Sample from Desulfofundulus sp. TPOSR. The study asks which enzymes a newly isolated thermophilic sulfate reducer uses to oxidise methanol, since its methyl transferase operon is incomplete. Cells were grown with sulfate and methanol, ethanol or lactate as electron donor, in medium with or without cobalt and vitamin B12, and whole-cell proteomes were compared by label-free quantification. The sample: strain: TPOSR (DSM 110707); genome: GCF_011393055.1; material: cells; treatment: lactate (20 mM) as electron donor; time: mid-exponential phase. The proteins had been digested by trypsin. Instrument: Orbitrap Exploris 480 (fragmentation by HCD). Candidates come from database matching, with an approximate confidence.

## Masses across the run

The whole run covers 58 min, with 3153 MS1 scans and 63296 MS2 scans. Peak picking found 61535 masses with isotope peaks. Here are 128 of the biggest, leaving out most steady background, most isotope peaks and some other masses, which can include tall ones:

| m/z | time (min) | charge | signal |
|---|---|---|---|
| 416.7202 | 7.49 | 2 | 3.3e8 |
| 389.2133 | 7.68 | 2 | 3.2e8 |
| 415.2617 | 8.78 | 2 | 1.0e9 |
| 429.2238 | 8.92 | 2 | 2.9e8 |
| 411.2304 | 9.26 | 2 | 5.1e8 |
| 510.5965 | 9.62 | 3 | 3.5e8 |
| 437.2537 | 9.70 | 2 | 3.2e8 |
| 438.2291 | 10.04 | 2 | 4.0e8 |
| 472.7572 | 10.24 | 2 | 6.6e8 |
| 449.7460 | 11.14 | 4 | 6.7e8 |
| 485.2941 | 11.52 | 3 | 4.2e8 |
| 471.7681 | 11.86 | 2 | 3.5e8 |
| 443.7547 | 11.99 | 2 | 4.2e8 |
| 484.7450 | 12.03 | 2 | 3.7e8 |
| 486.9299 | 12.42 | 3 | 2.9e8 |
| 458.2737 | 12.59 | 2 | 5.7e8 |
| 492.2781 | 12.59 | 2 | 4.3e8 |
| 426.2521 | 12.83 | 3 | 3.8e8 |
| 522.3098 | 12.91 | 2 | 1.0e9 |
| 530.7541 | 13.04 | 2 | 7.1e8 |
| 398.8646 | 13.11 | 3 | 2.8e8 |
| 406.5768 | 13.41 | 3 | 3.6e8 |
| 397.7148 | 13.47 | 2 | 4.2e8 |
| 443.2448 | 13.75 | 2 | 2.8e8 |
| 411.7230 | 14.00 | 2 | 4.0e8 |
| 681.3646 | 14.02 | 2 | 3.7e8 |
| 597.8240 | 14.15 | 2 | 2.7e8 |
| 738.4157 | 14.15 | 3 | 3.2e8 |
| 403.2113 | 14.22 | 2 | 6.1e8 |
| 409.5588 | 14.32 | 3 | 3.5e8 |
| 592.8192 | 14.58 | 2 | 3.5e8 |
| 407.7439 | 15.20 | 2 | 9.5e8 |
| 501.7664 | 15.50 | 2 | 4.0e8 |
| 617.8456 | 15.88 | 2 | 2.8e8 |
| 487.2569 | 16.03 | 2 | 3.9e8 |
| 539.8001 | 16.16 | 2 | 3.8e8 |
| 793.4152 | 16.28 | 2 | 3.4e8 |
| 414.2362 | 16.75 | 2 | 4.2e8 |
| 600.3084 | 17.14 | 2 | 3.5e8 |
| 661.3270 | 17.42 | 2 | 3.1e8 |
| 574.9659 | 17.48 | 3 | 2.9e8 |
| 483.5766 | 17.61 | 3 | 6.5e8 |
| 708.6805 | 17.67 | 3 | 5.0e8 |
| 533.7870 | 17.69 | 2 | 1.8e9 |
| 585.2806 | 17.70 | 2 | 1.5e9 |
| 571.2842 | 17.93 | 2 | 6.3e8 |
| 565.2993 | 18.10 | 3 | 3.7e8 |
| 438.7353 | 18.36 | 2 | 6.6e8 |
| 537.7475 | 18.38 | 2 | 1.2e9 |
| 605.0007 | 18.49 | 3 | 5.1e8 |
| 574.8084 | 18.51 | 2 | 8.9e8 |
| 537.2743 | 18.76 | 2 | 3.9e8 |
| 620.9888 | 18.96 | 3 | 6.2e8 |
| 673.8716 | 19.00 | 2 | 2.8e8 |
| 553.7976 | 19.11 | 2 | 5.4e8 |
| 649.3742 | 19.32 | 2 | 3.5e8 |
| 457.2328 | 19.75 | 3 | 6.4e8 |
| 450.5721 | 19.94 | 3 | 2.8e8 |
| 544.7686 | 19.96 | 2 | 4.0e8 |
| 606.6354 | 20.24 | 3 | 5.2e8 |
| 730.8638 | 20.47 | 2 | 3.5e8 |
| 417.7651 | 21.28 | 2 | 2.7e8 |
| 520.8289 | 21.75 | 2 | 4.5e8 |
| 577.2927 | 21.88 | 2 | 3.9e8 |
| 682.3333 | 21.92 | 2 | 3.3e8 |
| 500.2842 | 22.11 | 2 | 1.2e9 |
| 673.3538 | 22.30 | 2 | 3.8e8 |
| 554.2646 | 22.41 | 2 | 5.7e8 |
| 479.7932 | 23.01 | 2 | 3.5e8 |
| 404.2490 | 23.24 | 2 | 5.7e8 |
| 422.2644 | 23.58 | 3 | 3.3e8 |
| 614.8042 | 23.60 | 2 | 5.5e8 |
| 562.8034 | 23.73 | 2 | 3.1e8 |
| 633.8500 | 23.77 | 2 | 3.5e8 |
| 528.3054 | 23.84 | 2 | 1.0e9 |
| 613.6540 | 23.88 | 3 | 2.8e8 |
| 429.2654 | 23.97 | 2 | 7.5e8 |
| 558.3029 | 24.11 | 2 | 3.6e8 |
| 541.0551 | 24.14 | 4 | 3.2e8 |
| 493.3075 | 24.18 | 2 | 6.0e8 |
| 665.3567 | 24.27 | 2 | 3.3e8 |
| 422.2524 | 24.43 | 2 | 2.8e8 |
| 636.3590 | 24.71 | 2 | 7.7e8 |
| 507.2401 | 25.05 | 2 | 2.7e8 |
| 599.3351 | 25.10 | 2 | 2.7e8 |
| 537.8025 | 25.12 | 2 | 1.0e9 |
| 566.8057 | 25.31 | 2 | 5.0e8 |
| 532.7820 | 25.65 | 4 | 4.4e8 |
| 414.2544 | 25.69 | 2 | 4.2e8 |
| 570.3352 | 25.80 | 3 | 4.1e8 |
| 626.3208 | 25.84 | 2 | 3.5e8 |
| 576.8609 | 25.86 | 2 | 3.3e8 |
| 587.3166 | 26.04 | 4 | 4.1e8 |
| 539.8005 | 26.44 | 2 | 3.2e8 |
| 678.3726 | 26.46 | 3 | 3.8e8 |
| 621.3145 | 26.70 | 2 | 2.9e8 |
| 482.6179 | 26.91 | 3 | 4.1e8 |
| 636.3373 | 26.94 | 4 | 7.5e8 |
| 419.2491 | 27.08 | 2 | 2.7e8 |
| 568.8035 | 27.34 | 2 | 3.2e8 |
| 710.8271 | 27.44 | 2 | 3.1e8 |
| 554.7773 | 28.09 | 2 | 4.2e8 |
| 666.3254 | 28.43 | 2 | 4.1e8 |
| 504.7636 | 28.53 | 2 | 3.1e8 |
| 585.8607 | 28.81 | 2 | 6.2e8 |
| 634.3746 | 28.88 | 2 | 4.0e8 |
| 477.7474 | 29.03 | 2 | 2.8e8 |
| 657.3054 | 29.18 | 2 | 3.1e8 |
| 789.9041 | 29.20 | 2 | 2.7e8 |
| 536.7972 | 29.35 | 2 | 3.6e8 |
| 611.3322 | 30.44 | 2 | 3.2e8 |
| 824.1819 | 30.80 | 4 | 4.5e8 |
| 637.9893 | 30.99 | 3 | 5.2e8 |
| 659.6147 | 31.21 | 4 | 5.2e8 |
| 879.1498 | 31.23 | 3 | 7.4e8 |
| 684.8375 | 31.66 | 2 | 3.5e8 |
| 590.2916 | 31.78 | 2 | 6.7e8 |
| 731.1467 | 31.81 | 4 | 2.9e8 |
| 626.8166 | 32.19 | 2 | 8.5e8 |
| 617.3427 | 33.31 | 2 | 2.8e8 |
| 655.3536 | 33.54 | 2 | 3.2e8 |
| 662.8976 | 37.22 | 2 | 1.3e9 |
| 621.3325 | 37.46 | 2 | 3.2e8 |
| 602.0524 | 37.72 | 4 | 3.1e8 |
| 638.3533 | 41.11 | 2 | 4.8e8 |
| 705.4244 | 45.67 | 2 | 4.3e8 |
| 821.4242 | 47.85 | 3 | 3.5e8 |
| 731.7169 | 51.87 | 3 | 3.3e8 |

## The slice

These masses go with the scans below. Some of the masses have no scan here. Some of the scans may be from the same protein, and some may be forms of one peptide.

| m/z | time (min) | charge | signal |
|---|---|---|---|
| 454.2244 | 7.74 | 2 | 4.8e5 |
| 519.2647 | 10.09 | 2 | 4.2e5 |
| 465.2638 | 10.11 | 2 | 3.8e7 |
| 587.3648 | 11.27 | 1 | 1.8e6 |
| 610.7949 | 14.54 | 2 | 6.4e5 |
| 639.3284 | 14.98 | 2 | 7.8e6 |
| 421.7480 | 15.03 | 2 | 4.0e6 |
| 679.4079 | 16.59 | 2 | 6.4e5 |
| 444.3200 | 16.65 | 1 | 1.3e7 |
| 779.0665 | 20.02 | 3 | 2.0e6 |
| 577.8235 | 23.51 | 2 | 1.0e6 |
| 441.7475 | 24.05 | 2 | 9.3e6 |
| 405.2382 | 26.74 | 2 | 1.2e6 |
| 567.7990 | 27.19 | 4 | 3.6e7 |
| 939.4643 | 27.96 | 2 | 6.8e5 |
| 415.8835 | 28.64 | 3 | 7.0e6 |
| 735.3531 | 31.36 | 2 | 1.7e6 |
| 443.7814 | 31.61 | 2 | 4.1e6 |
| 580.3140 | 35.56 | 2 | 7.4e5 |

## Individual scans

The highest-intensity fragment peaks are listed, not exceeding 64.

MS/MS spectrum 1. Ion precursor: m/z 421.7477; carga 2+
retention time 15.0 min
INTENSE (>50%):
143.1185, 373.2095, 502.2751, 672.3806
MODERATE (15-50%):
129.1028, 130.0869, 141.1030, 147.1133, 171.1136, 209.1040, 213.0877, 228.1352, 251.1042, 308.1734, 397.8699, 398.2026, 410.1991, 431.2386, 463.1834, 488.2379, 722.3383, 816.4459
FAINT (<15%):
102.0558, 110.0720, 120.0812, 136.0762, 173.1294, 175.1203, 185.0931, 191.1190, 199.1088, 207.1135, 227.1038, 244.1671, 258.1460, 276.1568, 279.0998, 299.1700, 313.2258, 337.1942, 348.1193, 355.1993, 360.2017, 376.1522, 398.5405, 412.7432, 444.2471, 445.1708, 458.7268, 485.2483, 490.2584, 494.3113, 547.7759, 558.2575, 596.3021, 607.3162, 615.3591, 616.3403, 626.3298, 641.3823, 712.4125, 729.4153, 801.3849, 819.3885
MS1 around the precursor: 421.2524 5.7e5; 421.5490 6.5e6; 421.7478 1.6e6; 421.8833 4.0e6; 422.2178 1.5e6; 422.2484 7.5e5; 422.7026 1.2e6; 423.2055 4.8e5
Fragment ions:
- 175.1203: y1+ +R
- 360.2017: y3+ +GQ
- 431.2386: y4+ +A
- 502.2751: y5+ +A
- 615.3591: y6+ +I
- 672.3806: y7+ +G
- 171.1136: b2+ +GL
- 228.1352: b3+ +G
- 485.2483: y5-NH3+
- 143.1185: a2+
- 412.7432: precursor-H2O++
Proposed sequence: GLGIAAGQR - firm, 99%
Protein: tRNA-specific 2-thiouridylase MnmA (mnmA, A0A1M6IDB0, Desulfofundulus thermosubterraneus)
Apparently also in the isolation window: APDYSIKDPEK, charge 3, m/z 421.55; its peaks: y1+ 147.1133, y2+ 276.1568, y3+ 373.2095, y4+ 488.2379, y6+ 729.4153, y7+ 816.4459

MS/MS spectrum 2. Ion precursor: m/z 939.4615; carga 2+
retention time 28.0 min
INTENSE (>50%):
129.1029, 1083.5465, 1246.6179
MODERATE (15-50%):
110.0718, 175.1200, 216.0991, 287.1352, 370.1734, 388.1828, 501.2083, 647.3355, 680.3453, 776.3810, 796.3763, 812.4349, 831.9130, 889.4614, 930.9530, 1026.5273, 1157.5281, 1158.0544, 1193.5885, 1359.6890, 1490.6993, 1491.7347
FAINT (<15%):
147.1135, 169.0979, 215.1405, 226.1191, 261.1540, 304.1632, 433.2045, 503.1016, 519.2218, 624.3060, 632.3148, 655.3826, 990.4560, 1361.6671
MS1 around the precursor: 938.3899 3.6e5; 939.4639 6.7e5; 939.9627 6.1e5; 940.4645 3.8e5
Fragment ions:
- 175.1200: y1+ +R
- 304.1632: y2+ +E
- 433.2045: y3+ +E
- 647.3355: y5+ +TI
- 776.3810: y6+ +E
- 889.4614: y7+ +I
- 1026.5273: y8+ +H
- 1083.5465: y9+ +G
- 1246.6179: y10+ +Y
- 1359.6890: y11+ +L
- 680.3453: y11++
- 831.9130: y14++ +ATM
- 216.0991: b2+ +TN
- 287.1352: b3+ +A
- 388.1828: b4+ +T
- 519.2218: b5+ +M
- 632.3148: b6+ +L
- 370.1734: b4-H2O+
- 501.2083: b5-H2O+
- 930.9530: precursor-NH3++
- 215.1405: int. TI
- 110.0718: imm(H)
Proposed sequence: TNATMLYGHIETIEER - firm, 99%
Protein: Aminodeoxyfutalosine synthase (mqnE, A0A1M6J679, Desulfofundulus thermosubterraneus)

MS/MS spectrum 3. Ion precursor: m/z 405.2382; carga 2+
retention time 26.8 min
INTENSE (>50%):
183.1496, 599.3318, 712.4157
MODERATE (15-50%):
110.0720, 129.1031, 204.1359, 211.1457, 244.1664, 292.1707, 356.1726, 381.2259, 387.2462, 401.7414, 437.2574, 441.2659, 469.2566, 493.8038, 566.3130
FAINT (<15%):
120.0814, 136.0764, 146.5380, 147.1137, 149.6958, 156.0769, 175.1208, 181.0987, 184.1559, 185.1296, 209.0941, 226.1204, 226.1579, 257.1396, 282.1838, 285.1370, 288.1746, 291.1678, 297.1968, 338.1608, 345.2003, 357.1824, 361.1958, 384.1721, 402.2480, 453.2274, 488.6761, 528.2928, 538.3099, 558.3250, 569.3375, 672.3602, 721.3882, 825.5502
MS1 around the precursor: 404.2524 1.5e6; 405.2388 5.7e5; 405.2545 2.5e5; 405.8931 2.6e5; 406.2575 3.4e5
Fragment ions:
- 147.1137: y1+ +K
- 244.1664: y2+ +P
- 381.2259: y3+ +H
- 528.2928: y4+ +F
- 599.3318: y5+ +A
- 712.4157: y6+ +L
- 211.1457: b2+ +PL
- 282.1838: b3+ +A
- 566.3130: b5+ +FH
- 129.1031: y1-H2O+
- 226.1579: y2-H2O+
- 183.1496: a2+
- 185.1296: int. LA
- 257.1396: int. FH-CO
- 285.1370: int. FH
- 356.1726: int. AFH
- 453.2274: int. AFHP
- 469.2566: int. LAFH
- 110.0720: imm(H)
- 120.0814: imm(F)
Proposed sequence: PLAFHPK - firm, 99%
Protein: Aminodeoxyfutalosine synthase (mqnE, A0A1M6J679, Desulfofundulus thermosubterraneus)

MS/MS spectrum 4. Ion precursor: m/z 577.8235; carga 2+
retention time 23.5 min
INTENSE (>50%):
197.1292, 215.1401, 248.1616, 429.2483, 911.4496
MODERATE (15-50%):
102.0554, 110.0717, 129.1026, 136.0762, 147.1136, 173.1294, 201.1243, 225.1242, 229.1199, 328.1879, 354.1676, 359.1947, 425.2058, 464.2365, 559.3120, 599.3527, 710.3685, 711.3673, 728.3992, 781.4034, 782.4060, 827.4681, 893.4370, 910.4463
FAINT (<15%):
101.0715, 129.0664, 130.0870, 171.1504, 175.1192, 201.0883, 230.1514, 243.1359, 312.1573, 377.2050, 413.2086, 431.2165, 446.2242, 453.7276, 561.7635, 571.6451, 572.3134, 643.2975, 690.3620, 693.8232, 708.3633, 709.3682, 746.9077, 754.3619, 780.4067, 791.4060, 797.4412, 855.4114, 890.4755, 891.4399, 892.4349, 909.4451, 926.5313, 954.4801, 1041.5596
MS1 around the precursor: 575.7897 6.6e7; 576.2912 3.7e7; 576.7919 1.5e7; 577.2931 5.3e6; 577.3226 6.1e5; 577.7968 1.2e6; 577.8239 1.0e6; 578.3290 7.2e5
Fragment ions:
- 147.1136: y1+ +K
- 429.2483: y4+ +PQG
- 599.3527: y6+ +GI
- 728.3992: y7+ +E
- 827.4681: y8+ +V
- 926.5313: y9+ +V
- 1041.5596: y10+ +D
- 229.1199: b2+ +ID
- 328.1879: b3+ +V
- 129.1026: y1-H2O+
- 130.0870: y1-NH3+
- 711.3673: y7-NH3+
- 201.1243: a2+
- 101.0715: imm(Q)
- 102.0554: imm(E)
Proposed sequence: IDVVEGIPQGK - good, 90%
Protein: Malate dehydrogenase (mdh, A0A1M6BJ77, Desulfofundulus thermosubterraneus)

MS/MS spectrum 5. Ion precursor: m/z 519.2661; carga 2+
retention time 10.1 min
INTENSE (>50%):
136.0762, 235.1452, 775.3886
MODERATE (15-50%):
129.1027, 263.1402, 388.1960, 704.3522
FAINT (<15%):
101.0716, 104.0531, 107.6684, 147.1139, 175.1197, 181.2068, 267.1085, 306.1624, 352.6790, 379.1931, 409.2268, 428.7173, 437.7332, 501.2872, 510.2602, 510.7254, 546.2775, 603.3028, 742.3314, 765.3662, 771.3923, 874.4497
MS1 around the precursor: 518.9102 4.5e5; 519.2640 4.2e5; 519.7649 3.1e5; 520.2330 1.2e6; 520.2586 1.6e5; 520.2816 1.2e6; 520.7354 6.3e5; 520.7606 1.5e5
Fragment ions:
- 175.1197: y1+ +R
- 409.2268: y3+ +YA
- 546.2775: y4+ +H
- 603.3028: y5+ +G
- 704.3522: y6+ +T
- 352.6790: y6++
- 775.3886: y7+ +A
- 388.1960: y7++
- 874.4497: y8+ +V
- 437.7332: y8++
- 263.1402: b2+ +YV
- 379.1931: y7-H2O++
- 235.1452: a2+
- 510.2602: precursor-H2O++
- 136.0762: imm(Y)
Proposed sequence: YVATGHYAR - firm, 99%
Protein: tRNA-specific 2-thiouridylase MnmA (mnmA, A0A1M6IDB0, Desulfofundulus thermosubterraneus)

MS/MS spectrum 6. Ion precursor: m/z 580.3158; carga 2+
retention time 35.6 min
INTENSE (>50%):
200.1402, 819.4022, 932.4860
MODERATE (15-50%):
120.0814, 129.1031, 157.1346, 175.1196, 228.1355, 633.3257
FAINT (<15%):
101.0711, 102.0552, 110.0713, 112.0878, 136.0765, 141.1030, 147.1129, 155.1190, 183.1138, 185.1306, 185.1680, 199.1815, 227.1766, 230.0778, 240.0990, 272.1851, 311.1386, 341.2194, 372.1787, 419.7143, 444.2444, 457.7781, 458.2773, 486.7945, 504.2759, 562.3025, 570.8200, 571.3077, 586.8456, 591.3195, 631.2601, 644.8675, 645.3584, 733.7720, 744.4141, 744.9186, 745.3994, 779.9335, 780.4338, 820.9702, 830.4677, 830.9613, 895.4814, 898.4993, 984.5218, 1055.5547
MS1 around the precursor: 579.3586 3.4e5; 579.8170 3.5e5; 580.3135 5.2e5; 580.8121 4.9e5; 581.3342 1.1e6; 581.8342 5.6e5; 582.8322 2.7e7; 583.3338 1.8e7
Fragment ions:
- 175.1196: y1+ +R
- 504.2759: y4+ +ELS
- 633.3257: y5+ +E
- 819.4022: y6+ +W
- 932.4860: y7+ +I
- 228.1355: b2+ +NI
- 341.2194: b3+ +I
- 200.1402: a2+
- 571.3077: precursor-H2O++
- 199.1815: int. II-CO
- 227.1766: int. II
- 372.1787: int. EEL
- 102.0552: imm(E)
- 112.0878: imm(R-NH3)
Proposed sequence: NIIWEELSR - good, 90%
Protein: Transposase (GFC01_08165, A0A6N7IQ98, Desulfofundulus thermobenzoicus)

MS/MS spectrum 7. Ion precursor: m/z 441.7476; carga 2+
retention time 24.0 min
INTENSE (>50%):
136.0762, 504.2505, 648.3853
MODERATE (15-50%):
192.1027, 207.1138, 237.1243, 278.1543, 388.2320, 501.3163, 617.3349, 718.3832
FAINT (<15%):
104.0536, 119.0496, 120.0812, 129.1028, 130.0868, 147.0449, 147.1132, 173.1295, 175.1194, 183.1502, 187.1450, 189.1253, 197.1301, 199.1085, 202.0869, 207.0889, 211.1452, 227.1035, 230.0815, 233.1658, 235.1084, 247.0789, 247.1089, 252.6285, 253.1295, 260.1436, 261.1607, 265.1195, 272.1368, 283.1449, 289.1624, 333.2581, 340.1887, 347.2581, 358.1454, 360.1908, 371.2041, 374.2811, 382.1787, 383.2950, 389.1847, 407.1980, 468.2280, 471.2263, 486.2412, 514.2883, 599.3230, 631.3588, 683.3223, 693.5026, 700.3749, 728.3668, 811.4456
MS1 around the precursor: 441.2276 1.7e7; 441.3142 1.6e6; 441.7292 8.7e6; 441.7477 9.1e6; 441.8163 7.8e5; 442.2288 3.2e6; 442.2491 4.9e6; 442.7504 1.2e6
Fragment ions:
- 175.1194: y1+ +R
- 289.1624: y2+ +N
- 388.2320: y3+ +V
- 501.3163: y4+ +I
- 648.3853: y5+ +F
- 811.4456: y6+ +Y
- 235.1084: b2+ +AY
- 382.1787: b3+ +F
- 272.1368: y2-NH3+
- 371.2041: y3-NH3+
- 631.3588: y5-NH3+
- 207.1138: a2+
- 233.1658: int. FI-CO
- 261.1607: int. FI
- 120.0812: imm(F)
- 136.0762: imm(Y)
Proposed sequence: AYFIVNR - firm, 99%
Protein: Aminodeoxyfutalosine synthase (mqnE, A0A1M6J679, Desulfofundulus thermosubterraneus)

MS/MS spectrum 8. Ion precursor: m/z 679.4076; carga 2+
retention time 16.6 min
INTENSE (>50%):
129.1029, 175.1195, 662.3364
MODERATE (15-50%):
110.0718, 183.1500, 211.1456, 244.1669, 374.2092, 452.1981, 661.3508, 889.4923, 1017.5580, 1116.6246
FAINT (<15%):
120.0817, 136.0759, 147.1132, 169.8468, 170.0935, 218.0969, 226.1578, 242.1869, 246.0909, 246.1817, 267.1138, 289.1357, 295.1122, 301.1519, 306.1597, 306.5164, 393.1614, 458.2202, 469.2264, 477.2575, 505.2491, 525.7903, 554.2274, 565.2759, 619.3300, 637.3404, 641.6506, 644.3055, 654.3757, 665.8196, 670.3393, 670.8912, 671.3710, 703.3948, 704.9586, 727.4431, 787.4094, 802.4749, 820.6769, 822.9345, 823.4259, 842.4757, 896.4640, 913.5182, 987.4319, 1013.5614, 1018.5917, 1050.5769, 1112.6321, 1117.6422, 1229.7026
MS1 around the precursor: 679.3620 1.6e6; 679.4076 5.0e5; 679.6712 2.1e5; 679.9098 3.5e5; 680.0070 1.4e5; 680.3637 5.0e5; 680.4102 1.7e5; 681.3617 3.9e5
Fragment ions:
- 147.1132: y1+ +K
- 246.1817: y2+ +V
- 703.3948: y6+
- 802.4749: y7+ +V
- 889.4923: y8+ +S
- 1017.5580: y9+ +Q
- 1116.6246: y10+ +V
- 1229.7026: y11+ +I
- 242.1869: b2+ +KI
- 1013.5614: b9+
- 1112.6321: b10+ +V
- 129.1029: y1-H2O+
- 670.8912: precursor-NH3++
Proposed sequence: KIVQSVTEQVVK - firm, 99%
Protein: Malate dehydrogenase (mdh, A0A1M6BJ77, Desulfofundulus thermosubterraneus)

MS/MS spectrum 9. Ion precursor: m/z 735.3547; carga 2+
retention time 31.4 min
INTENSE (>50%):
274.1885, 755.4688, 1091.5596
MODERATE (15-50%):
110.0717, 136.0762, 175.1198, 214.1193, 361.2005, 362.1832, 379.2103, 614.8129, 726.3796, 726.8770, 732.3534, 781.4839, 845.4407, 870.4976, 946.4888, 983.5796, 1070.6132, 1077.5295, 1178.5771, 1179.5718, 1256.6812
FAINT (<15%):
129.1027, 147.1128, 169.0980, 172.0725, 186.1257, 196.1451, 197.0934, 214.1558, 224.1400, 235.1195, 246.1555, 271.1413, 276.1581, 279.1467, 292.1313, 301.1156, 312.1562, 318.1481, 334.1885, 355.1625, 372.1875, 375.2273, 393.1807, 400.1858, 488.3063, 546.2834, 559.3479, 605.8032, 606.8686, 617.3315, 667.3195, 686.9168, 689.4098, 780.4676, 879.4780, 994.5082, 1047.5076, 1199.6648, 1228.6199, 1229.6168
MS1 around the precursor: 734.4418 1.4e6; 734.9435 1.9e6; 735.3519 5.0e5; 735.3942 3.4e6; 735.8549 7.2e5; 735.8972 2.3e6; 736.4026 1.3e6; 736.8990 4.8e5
Fragment ions:
- 175.1198: y1+ +R
- 246.1555: y2+ +A
- 617.3315: y5+ +EIE
- 732.3534: y6+ +D
- 845.4407: y7+ +L
- 946.4888: y8+ +T
- 1077.5295: y9+ +M
- 1178.5771: y10+ +T
- 292.1313: b3+ +GAY
- 393.1807: b4+ +T
- 136.0762: imm(Y)
- 1179.5718: y10+ 13C
Proposed sequence: GAYTMTLDEIEAR - firm, 99%
Protein: Aminodeoxyfutalosine synthase (mqnE, A0A1M6J679, Desulfofundulus thermosubterraneus)
Apparently also in the isolation window: VNGESLDPVALVEK, charge 2, m/z 735.40; its peaks: y1+ 147.1128, b2+ 214.1193, b3+ 271.1413, y2+ 276.1581, y3+ 375.2273, b4+ 400.1858, y5+ 559.3479, y7+ 755.4688, y8+ 870.4976, y9+ 983.5796, y10+ 1070.6132, y11+ 1199.6648, y12+ 1256.6812

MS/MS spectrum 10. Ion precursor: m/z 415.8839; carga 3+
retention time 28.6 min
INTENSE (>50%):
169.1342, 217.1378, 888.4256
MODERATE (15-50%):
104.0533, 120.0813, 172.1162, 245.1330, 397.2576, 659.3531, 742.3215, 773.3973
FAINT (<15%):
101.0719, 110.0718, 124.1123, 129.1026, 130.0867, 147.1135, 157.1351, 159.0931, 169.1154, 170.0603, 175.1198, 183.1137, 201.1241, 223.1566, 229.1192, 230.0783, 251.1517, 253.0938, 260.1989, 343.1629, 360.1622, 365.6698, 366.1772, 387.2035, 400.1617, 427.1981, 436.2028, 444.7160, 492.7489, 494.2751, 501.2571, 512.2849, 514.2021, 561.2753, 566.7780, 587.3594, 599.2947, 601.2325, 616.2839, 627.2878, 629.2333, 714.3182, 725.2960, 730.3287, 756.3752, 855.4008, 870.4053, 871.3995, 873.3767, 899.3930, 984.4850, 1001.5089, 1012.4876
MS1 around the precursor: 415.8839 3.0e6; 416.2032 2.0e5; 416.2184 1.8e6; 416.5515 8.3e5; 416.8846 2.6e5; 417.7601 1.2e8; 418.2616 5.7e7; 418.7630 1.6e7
Fragment ions:
- 147.1135: y1+ +K
- 260.1989: y2+ +I
- 397.2576: y3+ +H
- 512.2849: y4+ +D
- 659.3531: y5+ +F
- 773.3973: y6+ +N
- 387.2035: y6++
- 888.4256: y7+ +D
- 444.7160: y7++
- 1001.5089: y8+ +L
- 501.2571: y8++
- 566.7780: y9++ +M
- 245.1330: b2+ +LM
- 129.1026: y1-H2O+
- 130.0867: y1-NH3+
- 494.2751: y4-H2O+
- 756.3752: y6-NH3+
- 871.3995: y7-NH3+
- 436.2028: y7-NH3++
- 984.4850: y8-NH3+
- 492.7489: y8-NH3++
- 217.1378: a2+
- 201.1241: int. LD-CO
- 223.1566: int. HI-CO
- 229.1192: int. LD
- 230.0783: int. DN
- 251.1517: int. HI
- 253.0938: int. DH
- 343.1629: int. LDN
- 360.1622: int. MLD
- 366.1772: int. DHI
- 400.1617: int. FDH
- 104.0533: imm(M)
- 110.0718: imm(H)
- 120.0813: imm(F)
Proposed sequence: LMLDNFDHIK - firm, 99%
Protein: Aminodeoxyfutalosine synthase (mqnE, A0A1M6J679, Desulfofundulus thermosubterraneus)

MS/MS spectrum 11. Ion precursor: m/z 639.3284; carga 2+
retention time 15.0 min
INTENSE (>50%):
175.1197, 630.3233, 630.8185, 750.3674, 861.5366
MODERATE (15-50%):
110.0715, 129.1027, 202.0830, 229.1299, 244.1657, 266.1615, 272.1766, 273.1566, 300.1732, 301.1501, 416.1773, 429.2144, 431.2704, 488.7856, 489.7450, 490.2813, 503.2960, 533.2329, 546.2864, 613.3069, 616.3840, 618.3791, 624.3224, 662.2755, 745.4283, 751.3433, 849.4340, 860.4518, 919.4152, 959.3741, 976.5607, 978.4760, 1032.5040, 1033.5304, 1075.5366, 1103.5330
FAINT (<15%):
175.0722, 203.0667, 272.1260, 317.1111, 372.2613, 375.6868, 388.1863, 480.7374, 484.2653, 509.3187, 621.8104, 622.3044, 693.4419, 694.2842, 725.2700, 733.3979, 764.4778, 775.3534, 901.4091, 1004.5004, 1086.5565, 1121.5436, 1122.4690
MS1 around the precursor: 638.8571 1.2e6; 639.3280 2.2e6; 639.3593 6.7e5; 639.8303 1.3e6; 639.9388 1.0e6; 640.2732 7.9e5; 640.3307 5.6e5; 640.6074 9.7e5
Fragment ions:
- 175.1197: y1+ +R
- 484.2653: y4+ +TAH
- 613.3069: y5+ +E
- 750.3674: y6+ +H
- 375.6868: y6++
- 849.4340: y7+ +V
- 978.4760: y8+ +E
- 489.7450: y8++
- 546.2864: y9++ +L
- 300.1732: b2+ +WL
- 429.2144: b3+ +E
- 1103.5330: b9+
- 480.7374: y8-H2O++
- 272.1766: a2+
- 1075.5366: a9+
- 630.3233: precursor-H2O++
- 630.8185: precursor-NH3++
- 110.0715: imm(H)
Proposed sequence: WLEVHETAHR - good, 95%
Protein: Aminodeoxyfutalosine synthase (mqnE, A0A1M6J679, Desulfofundulus thermosubterraneus)

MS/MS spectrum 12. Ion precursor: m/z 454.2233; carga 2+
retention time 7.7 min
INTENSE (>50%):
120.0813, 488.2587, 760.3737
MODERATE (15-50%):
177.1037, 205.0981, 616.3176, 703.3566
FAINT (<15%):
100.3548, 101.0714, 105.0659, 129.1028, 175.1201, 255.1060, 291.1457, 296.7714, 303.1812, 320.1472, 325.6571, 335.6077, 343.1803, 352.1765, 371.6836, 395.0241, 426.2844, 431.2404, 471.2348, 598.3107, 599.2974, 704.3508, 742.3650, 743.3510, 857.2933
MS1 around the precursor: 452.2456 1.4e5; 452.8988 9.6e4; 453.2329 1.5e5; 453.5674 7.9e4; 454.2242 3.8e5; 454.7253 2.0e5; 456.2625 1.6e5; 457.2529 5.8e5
Fragment ions:
- 175.1201: y1+ +R
- 303.1812: y2+ +Q
- 431.2404: y3+ +Q
- 488.2587: y4+ +G
- 616.3176: y5+ +Q
- 703.3566: y6+ +S
- 352.1765: y6++
- 760.3737: y7+ +G
- 205.0981: b2+ +FG
- 471.2348: y4-NH3+
- 599.2974: y5-NH3+
- 343.1803: y6-H2O++
- 742.3650: y7-H2O+
- 743.3510: y7-NH3+
- 371.6836: y7-H2O++
- 177.1037: a2+
- 101.0714: imm(Q)
- 120.0813: imm(F)
Proposed sequence: FGSQGQQR - firm, 99%
Protein: DNA replication and repair protein RecF (recF, A0A1M6D1F7, Desulfofundulus thermosubterraneus)

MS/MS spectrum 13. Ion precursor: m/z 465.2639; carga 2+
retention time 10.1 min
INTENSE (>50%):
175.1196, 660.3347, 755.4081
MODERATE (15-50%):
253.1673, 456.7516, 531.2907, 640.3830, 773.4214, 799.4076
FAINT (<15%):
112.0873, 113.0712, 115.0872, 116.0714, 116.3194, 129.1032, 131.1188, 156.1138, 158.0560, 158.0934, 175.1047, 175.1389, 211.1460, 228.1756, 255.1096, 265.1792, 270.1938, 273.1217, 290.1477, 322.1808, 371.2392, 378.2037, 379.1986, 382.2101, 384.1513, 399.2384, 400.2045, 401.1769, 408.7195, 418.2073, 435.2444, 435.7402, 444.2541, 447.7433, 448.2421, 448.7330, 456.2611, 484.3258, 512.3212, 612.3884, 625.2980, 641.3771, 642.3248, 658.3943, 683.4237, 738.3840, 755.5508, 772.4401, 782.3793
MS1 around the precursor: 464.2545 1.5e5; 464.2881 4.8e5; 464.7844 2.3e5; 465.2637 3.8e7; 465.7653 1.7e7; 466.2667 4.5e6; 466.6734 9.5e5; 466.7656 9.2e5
Fragment ions:
- 175.1196: y1+ +R
- 290.1477: y2+ +D
- 418.2073: y3+ +Q
- 531.2907: y4+ +L
- 660.3347: y5+ +E
- 408.7195: y6++ +R
- 270.1938: b2+ +LR
- 399.2384: b3+ +E
- 512.3212: b4+ +L
- 640.3830: b5+ +Q
- 755.4081: b6+ +D
- 378.2037: b6++
- 158.0934: y1-NH3+
- 273.1217: y2-NH3+
- 401.1769: y3-NH3+
- 642.3248: y5-H2O+
- 799.4076: y6-NH3+
- 400.2045: y6-NH3++
- 253.1673: b2-NH3+
- 382.2101: b3-NH3+
- 738.3840: b6-NH3+
- 371.2392: a3+
- 484.3258: a4+
- 612.3884: a5+
- 456.2611: precursor-H2O++
- 456.7516: precursor-NH3++
- 112.0873: imm(R-NH3)
Proposed sequence: LRELQDR - good, 95%
Protein: Aminodeoxyfutalosine synthase (mqnE, A0A1M6J679, Desulfofundulus thermosubterraneus)

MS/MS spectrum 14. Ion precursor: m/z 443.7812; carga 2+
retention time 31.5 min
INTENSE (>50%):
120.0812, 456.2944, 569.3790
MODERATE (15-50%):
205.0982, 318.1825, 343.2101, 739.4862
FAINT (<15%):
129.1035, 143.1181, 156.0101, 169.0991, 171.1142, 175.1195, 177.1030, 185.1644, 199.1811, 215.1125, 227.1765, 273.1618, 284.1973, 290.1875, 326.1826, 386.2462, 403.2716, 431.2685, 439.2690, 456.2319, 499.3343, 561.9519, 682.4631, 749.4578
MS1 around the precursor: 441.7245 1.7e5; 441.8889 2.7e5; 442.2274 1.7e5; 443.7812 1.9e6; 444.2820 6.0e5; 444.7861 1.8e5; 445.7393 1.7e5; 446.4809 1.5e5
Fragment ions:
- 175.1195: y1+ +R
- 343.2101: y3+ +PA
- 456.2944: y4+ +L
- 569.3790: y5+ +I
- 739.4862: y7+ +AV
- 318.1825: b3+ +FAV
- 431.2685: b4+ +I
- 326.1826: y3-NH3+
- 439.2690: y4-NH3+
- 290.1875: a3+
- 403.2716: a4+
- 143.1181: int. AV-CO
- 169.0991: int. PA
- 171.1142: int. AV
- 199.1811: int. IL-CO
- 227.1765: int. IL
- 284.1973: int. AVI
- 120.0812: imm(F)
Proposed sequence: FAVILPAR - firm, 99%
Protein: PAS domain S-box-containing protein/diguanylate cyclase (GGDEF) domain-containing protein (SAMN02745219_03215, A0A1M6LQD4, Desulfofundulus thermosubterraneus)

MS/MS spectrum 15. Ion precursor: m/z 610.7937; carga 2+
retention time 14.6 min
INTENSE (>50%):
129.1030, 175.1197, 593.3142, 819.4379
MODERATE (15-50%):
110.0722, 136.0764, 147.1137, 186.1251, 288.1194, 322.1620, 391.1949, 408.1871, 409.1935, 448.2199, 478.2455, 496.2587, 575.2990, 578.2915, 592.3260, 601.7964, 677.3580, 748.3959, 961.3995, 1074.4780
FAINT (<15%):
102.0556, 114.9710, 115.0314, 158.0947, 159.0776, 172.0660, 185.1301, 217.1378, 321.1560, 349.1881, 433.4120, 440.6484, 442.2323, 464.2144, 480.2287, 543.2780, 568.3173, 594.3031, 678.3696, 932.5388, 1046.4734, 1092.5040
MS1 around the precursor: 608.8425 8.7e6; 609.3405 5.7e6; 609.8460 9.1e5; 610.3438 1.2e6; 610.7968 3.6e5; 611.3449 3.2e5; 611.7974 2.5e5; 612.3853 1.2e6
Fragment ions: nothing assigned
Proposed sequence: no reliable match

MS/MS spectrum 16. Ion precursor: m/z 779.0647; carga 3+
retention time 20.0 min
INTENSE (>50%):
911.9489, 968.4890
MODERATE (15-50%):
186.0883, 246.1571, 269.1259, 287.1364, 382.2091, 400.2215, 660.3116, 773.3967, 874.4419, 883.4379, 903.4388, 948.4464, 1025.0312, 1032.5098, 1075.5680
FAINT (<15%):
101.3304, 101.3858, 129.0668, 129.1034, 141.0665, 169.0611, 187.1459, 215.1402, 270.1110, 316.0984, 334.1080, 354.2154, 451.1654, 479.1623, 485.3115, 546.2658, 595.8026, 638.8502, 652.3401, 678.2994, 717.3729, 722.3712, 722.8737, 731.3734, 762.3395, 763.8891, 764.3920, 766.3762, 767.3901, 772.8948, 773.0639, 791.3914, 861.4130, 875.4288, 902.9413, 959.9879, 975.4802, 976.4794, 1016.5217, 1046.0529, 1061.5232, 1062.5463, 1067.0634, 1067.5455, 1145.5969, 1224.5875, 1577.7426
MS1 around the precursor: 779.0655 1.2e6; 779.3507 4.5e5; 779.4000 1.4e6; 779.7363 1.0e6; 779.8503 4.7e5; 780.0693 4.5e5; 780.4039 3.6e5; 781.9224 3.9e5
Fragment ions:
- 246.1571: y2+ +AR
- 546.2658: y5+ +GQD
- 660.3116: y6+ +N
- 773.3967: y7+ +I
- 874.4419: y8+ +T
- 1032.5098: y10+ +GT
- 1145.5969: y11+ +L
- 766.3762: y14++ +RDD
- 883.4379: y16++ +PH
- 911.9489: y17++ +G
- 968.4890: y18++ +I
- 1025.0312: y19++ +L
- 717.3729: y20+++ +T
- 186.0883: b2+ +GQ
- 287.1364: b3+ +T
- 400.2215: b4+ +L
- 1075.5680: b10+
- 595.8026: b11++ +D
- 652.3401: b12++ +L
- 731.3734: b14++ +GT
- 902.9413: y17-H2O++
- 903.4388: y17-NH3++
- 1016.5217: y19-NH3++
- 169.0611: b2-NH3+
- 269.1259: b3-H2O+
- 270.1110: b3-NH3+
- 382.2091: b4-H2O+
- 722.3712: b14-H2O++
- 772.8948: b15-H2O++
- 773.0639: precursor-H2O+++
- 187.1459: int. TL-CO
- 215.1402: int. TL
- 722.8737: b14-H2O++ 13C
Proposed sequence: GQTLIGPHRDDLGTTINGQDAR - firm, 99%
Protein: DNA replication and repair protein RecF (recF, A0A1M6D1F7, Desulfofundulus thermosubterraneus)
Apparently also in the isolation window: EGM[Oxidation]YISVNAEDASR, charge 2, m/z 779.35; its peaks: b3+ 334.1080, y7+ 762.3395, y8+ 861.4130, y9+ 948.4464, y10+ 1061.5232, y11+ 1224.5875

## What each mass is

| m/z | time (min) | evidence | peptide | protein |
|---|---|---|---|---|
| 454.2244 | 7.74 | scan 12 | FGSQGQQR | recF |
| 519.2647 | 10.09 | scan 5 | YVATGHYAR | mnmA |
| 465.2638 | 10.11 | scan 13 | LRELQDR | mqnE |
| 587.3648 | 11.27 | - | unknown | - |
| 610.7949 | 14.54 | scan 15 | unknown | - |
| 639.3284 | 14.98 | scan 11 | WLEVHETAHR | mqnE |
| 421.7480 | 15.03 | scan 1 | GLGIAAGQR | mnmA |
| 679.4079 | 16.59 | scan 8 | KIVQSVTEQVVK | mdh |
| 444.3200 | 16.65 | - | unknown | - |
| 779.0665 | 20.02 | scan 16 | GQTLIGPHRDDLGTTINGQDAR | recF |
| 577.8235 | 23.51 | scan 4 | IDVVEGIPQGK | mdh |
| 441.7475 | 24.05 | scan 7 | AYFIVNR | mqnE |
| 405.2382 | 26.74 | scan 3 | PLAFHPK | mqnE |
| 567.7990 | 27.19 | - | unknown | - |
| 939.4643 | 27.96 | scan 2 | TNATMLYGHIETIEER | mqnE |
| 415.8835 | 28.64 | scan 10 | LMLDNFDHIK | mqnE |
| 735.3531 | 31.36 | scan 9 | GAYTMTLDEIEAR | mqnE |
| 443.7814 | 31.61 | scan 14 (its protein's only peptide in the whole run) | FAVILPAR | PAS domain S-box-containing protein/diguanylate cyclase (GGDEF) domain-containing protein (A0A1M6LQD4) (rests on one peptide) |
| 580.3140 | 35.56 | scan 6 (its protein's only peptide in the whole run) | NIIWEELSR | Transposase (A0A6N7IQ98) (rests on one peptide) |

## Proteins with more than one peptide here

- Scans 1 and 5: 2 peptides of tRNA-specific 2-thiouridylase MnmA (mnmA, A0A1M6IDB0, Desulfofundulus thermosubterraneus). These scans cover residues 124-132 and 250-258 of its 373 residues.
- Scans 2, 3, 7, 9, 10, 11 and 13: 7 peptides of Aminodeoxyfutalosine synthase (mqnE, A0A1M6J679, Desulfofundulus thermosubterraneus). These scans cover residues 56-62, 87-99, 202-211, 216-231, 238-244, 253-259 and 285-294 of its 368 residues.
- Scans 4 and 8: 2 peptides of Malate dehydrogenase (mdh, A0A1M6BJ77, Desulfofundulus thermosubterraneus). These scans cover residues 33-43 and 98-109 of its 310 residues.
- Scans 12 and 16: 2 peptides of DNA replication and repair protein RecF (recF, A0A1M6D1F7, Desulfofundulus thermosubterraneus). These scans cover residues 256-277 and 279-286 of its 368 residues.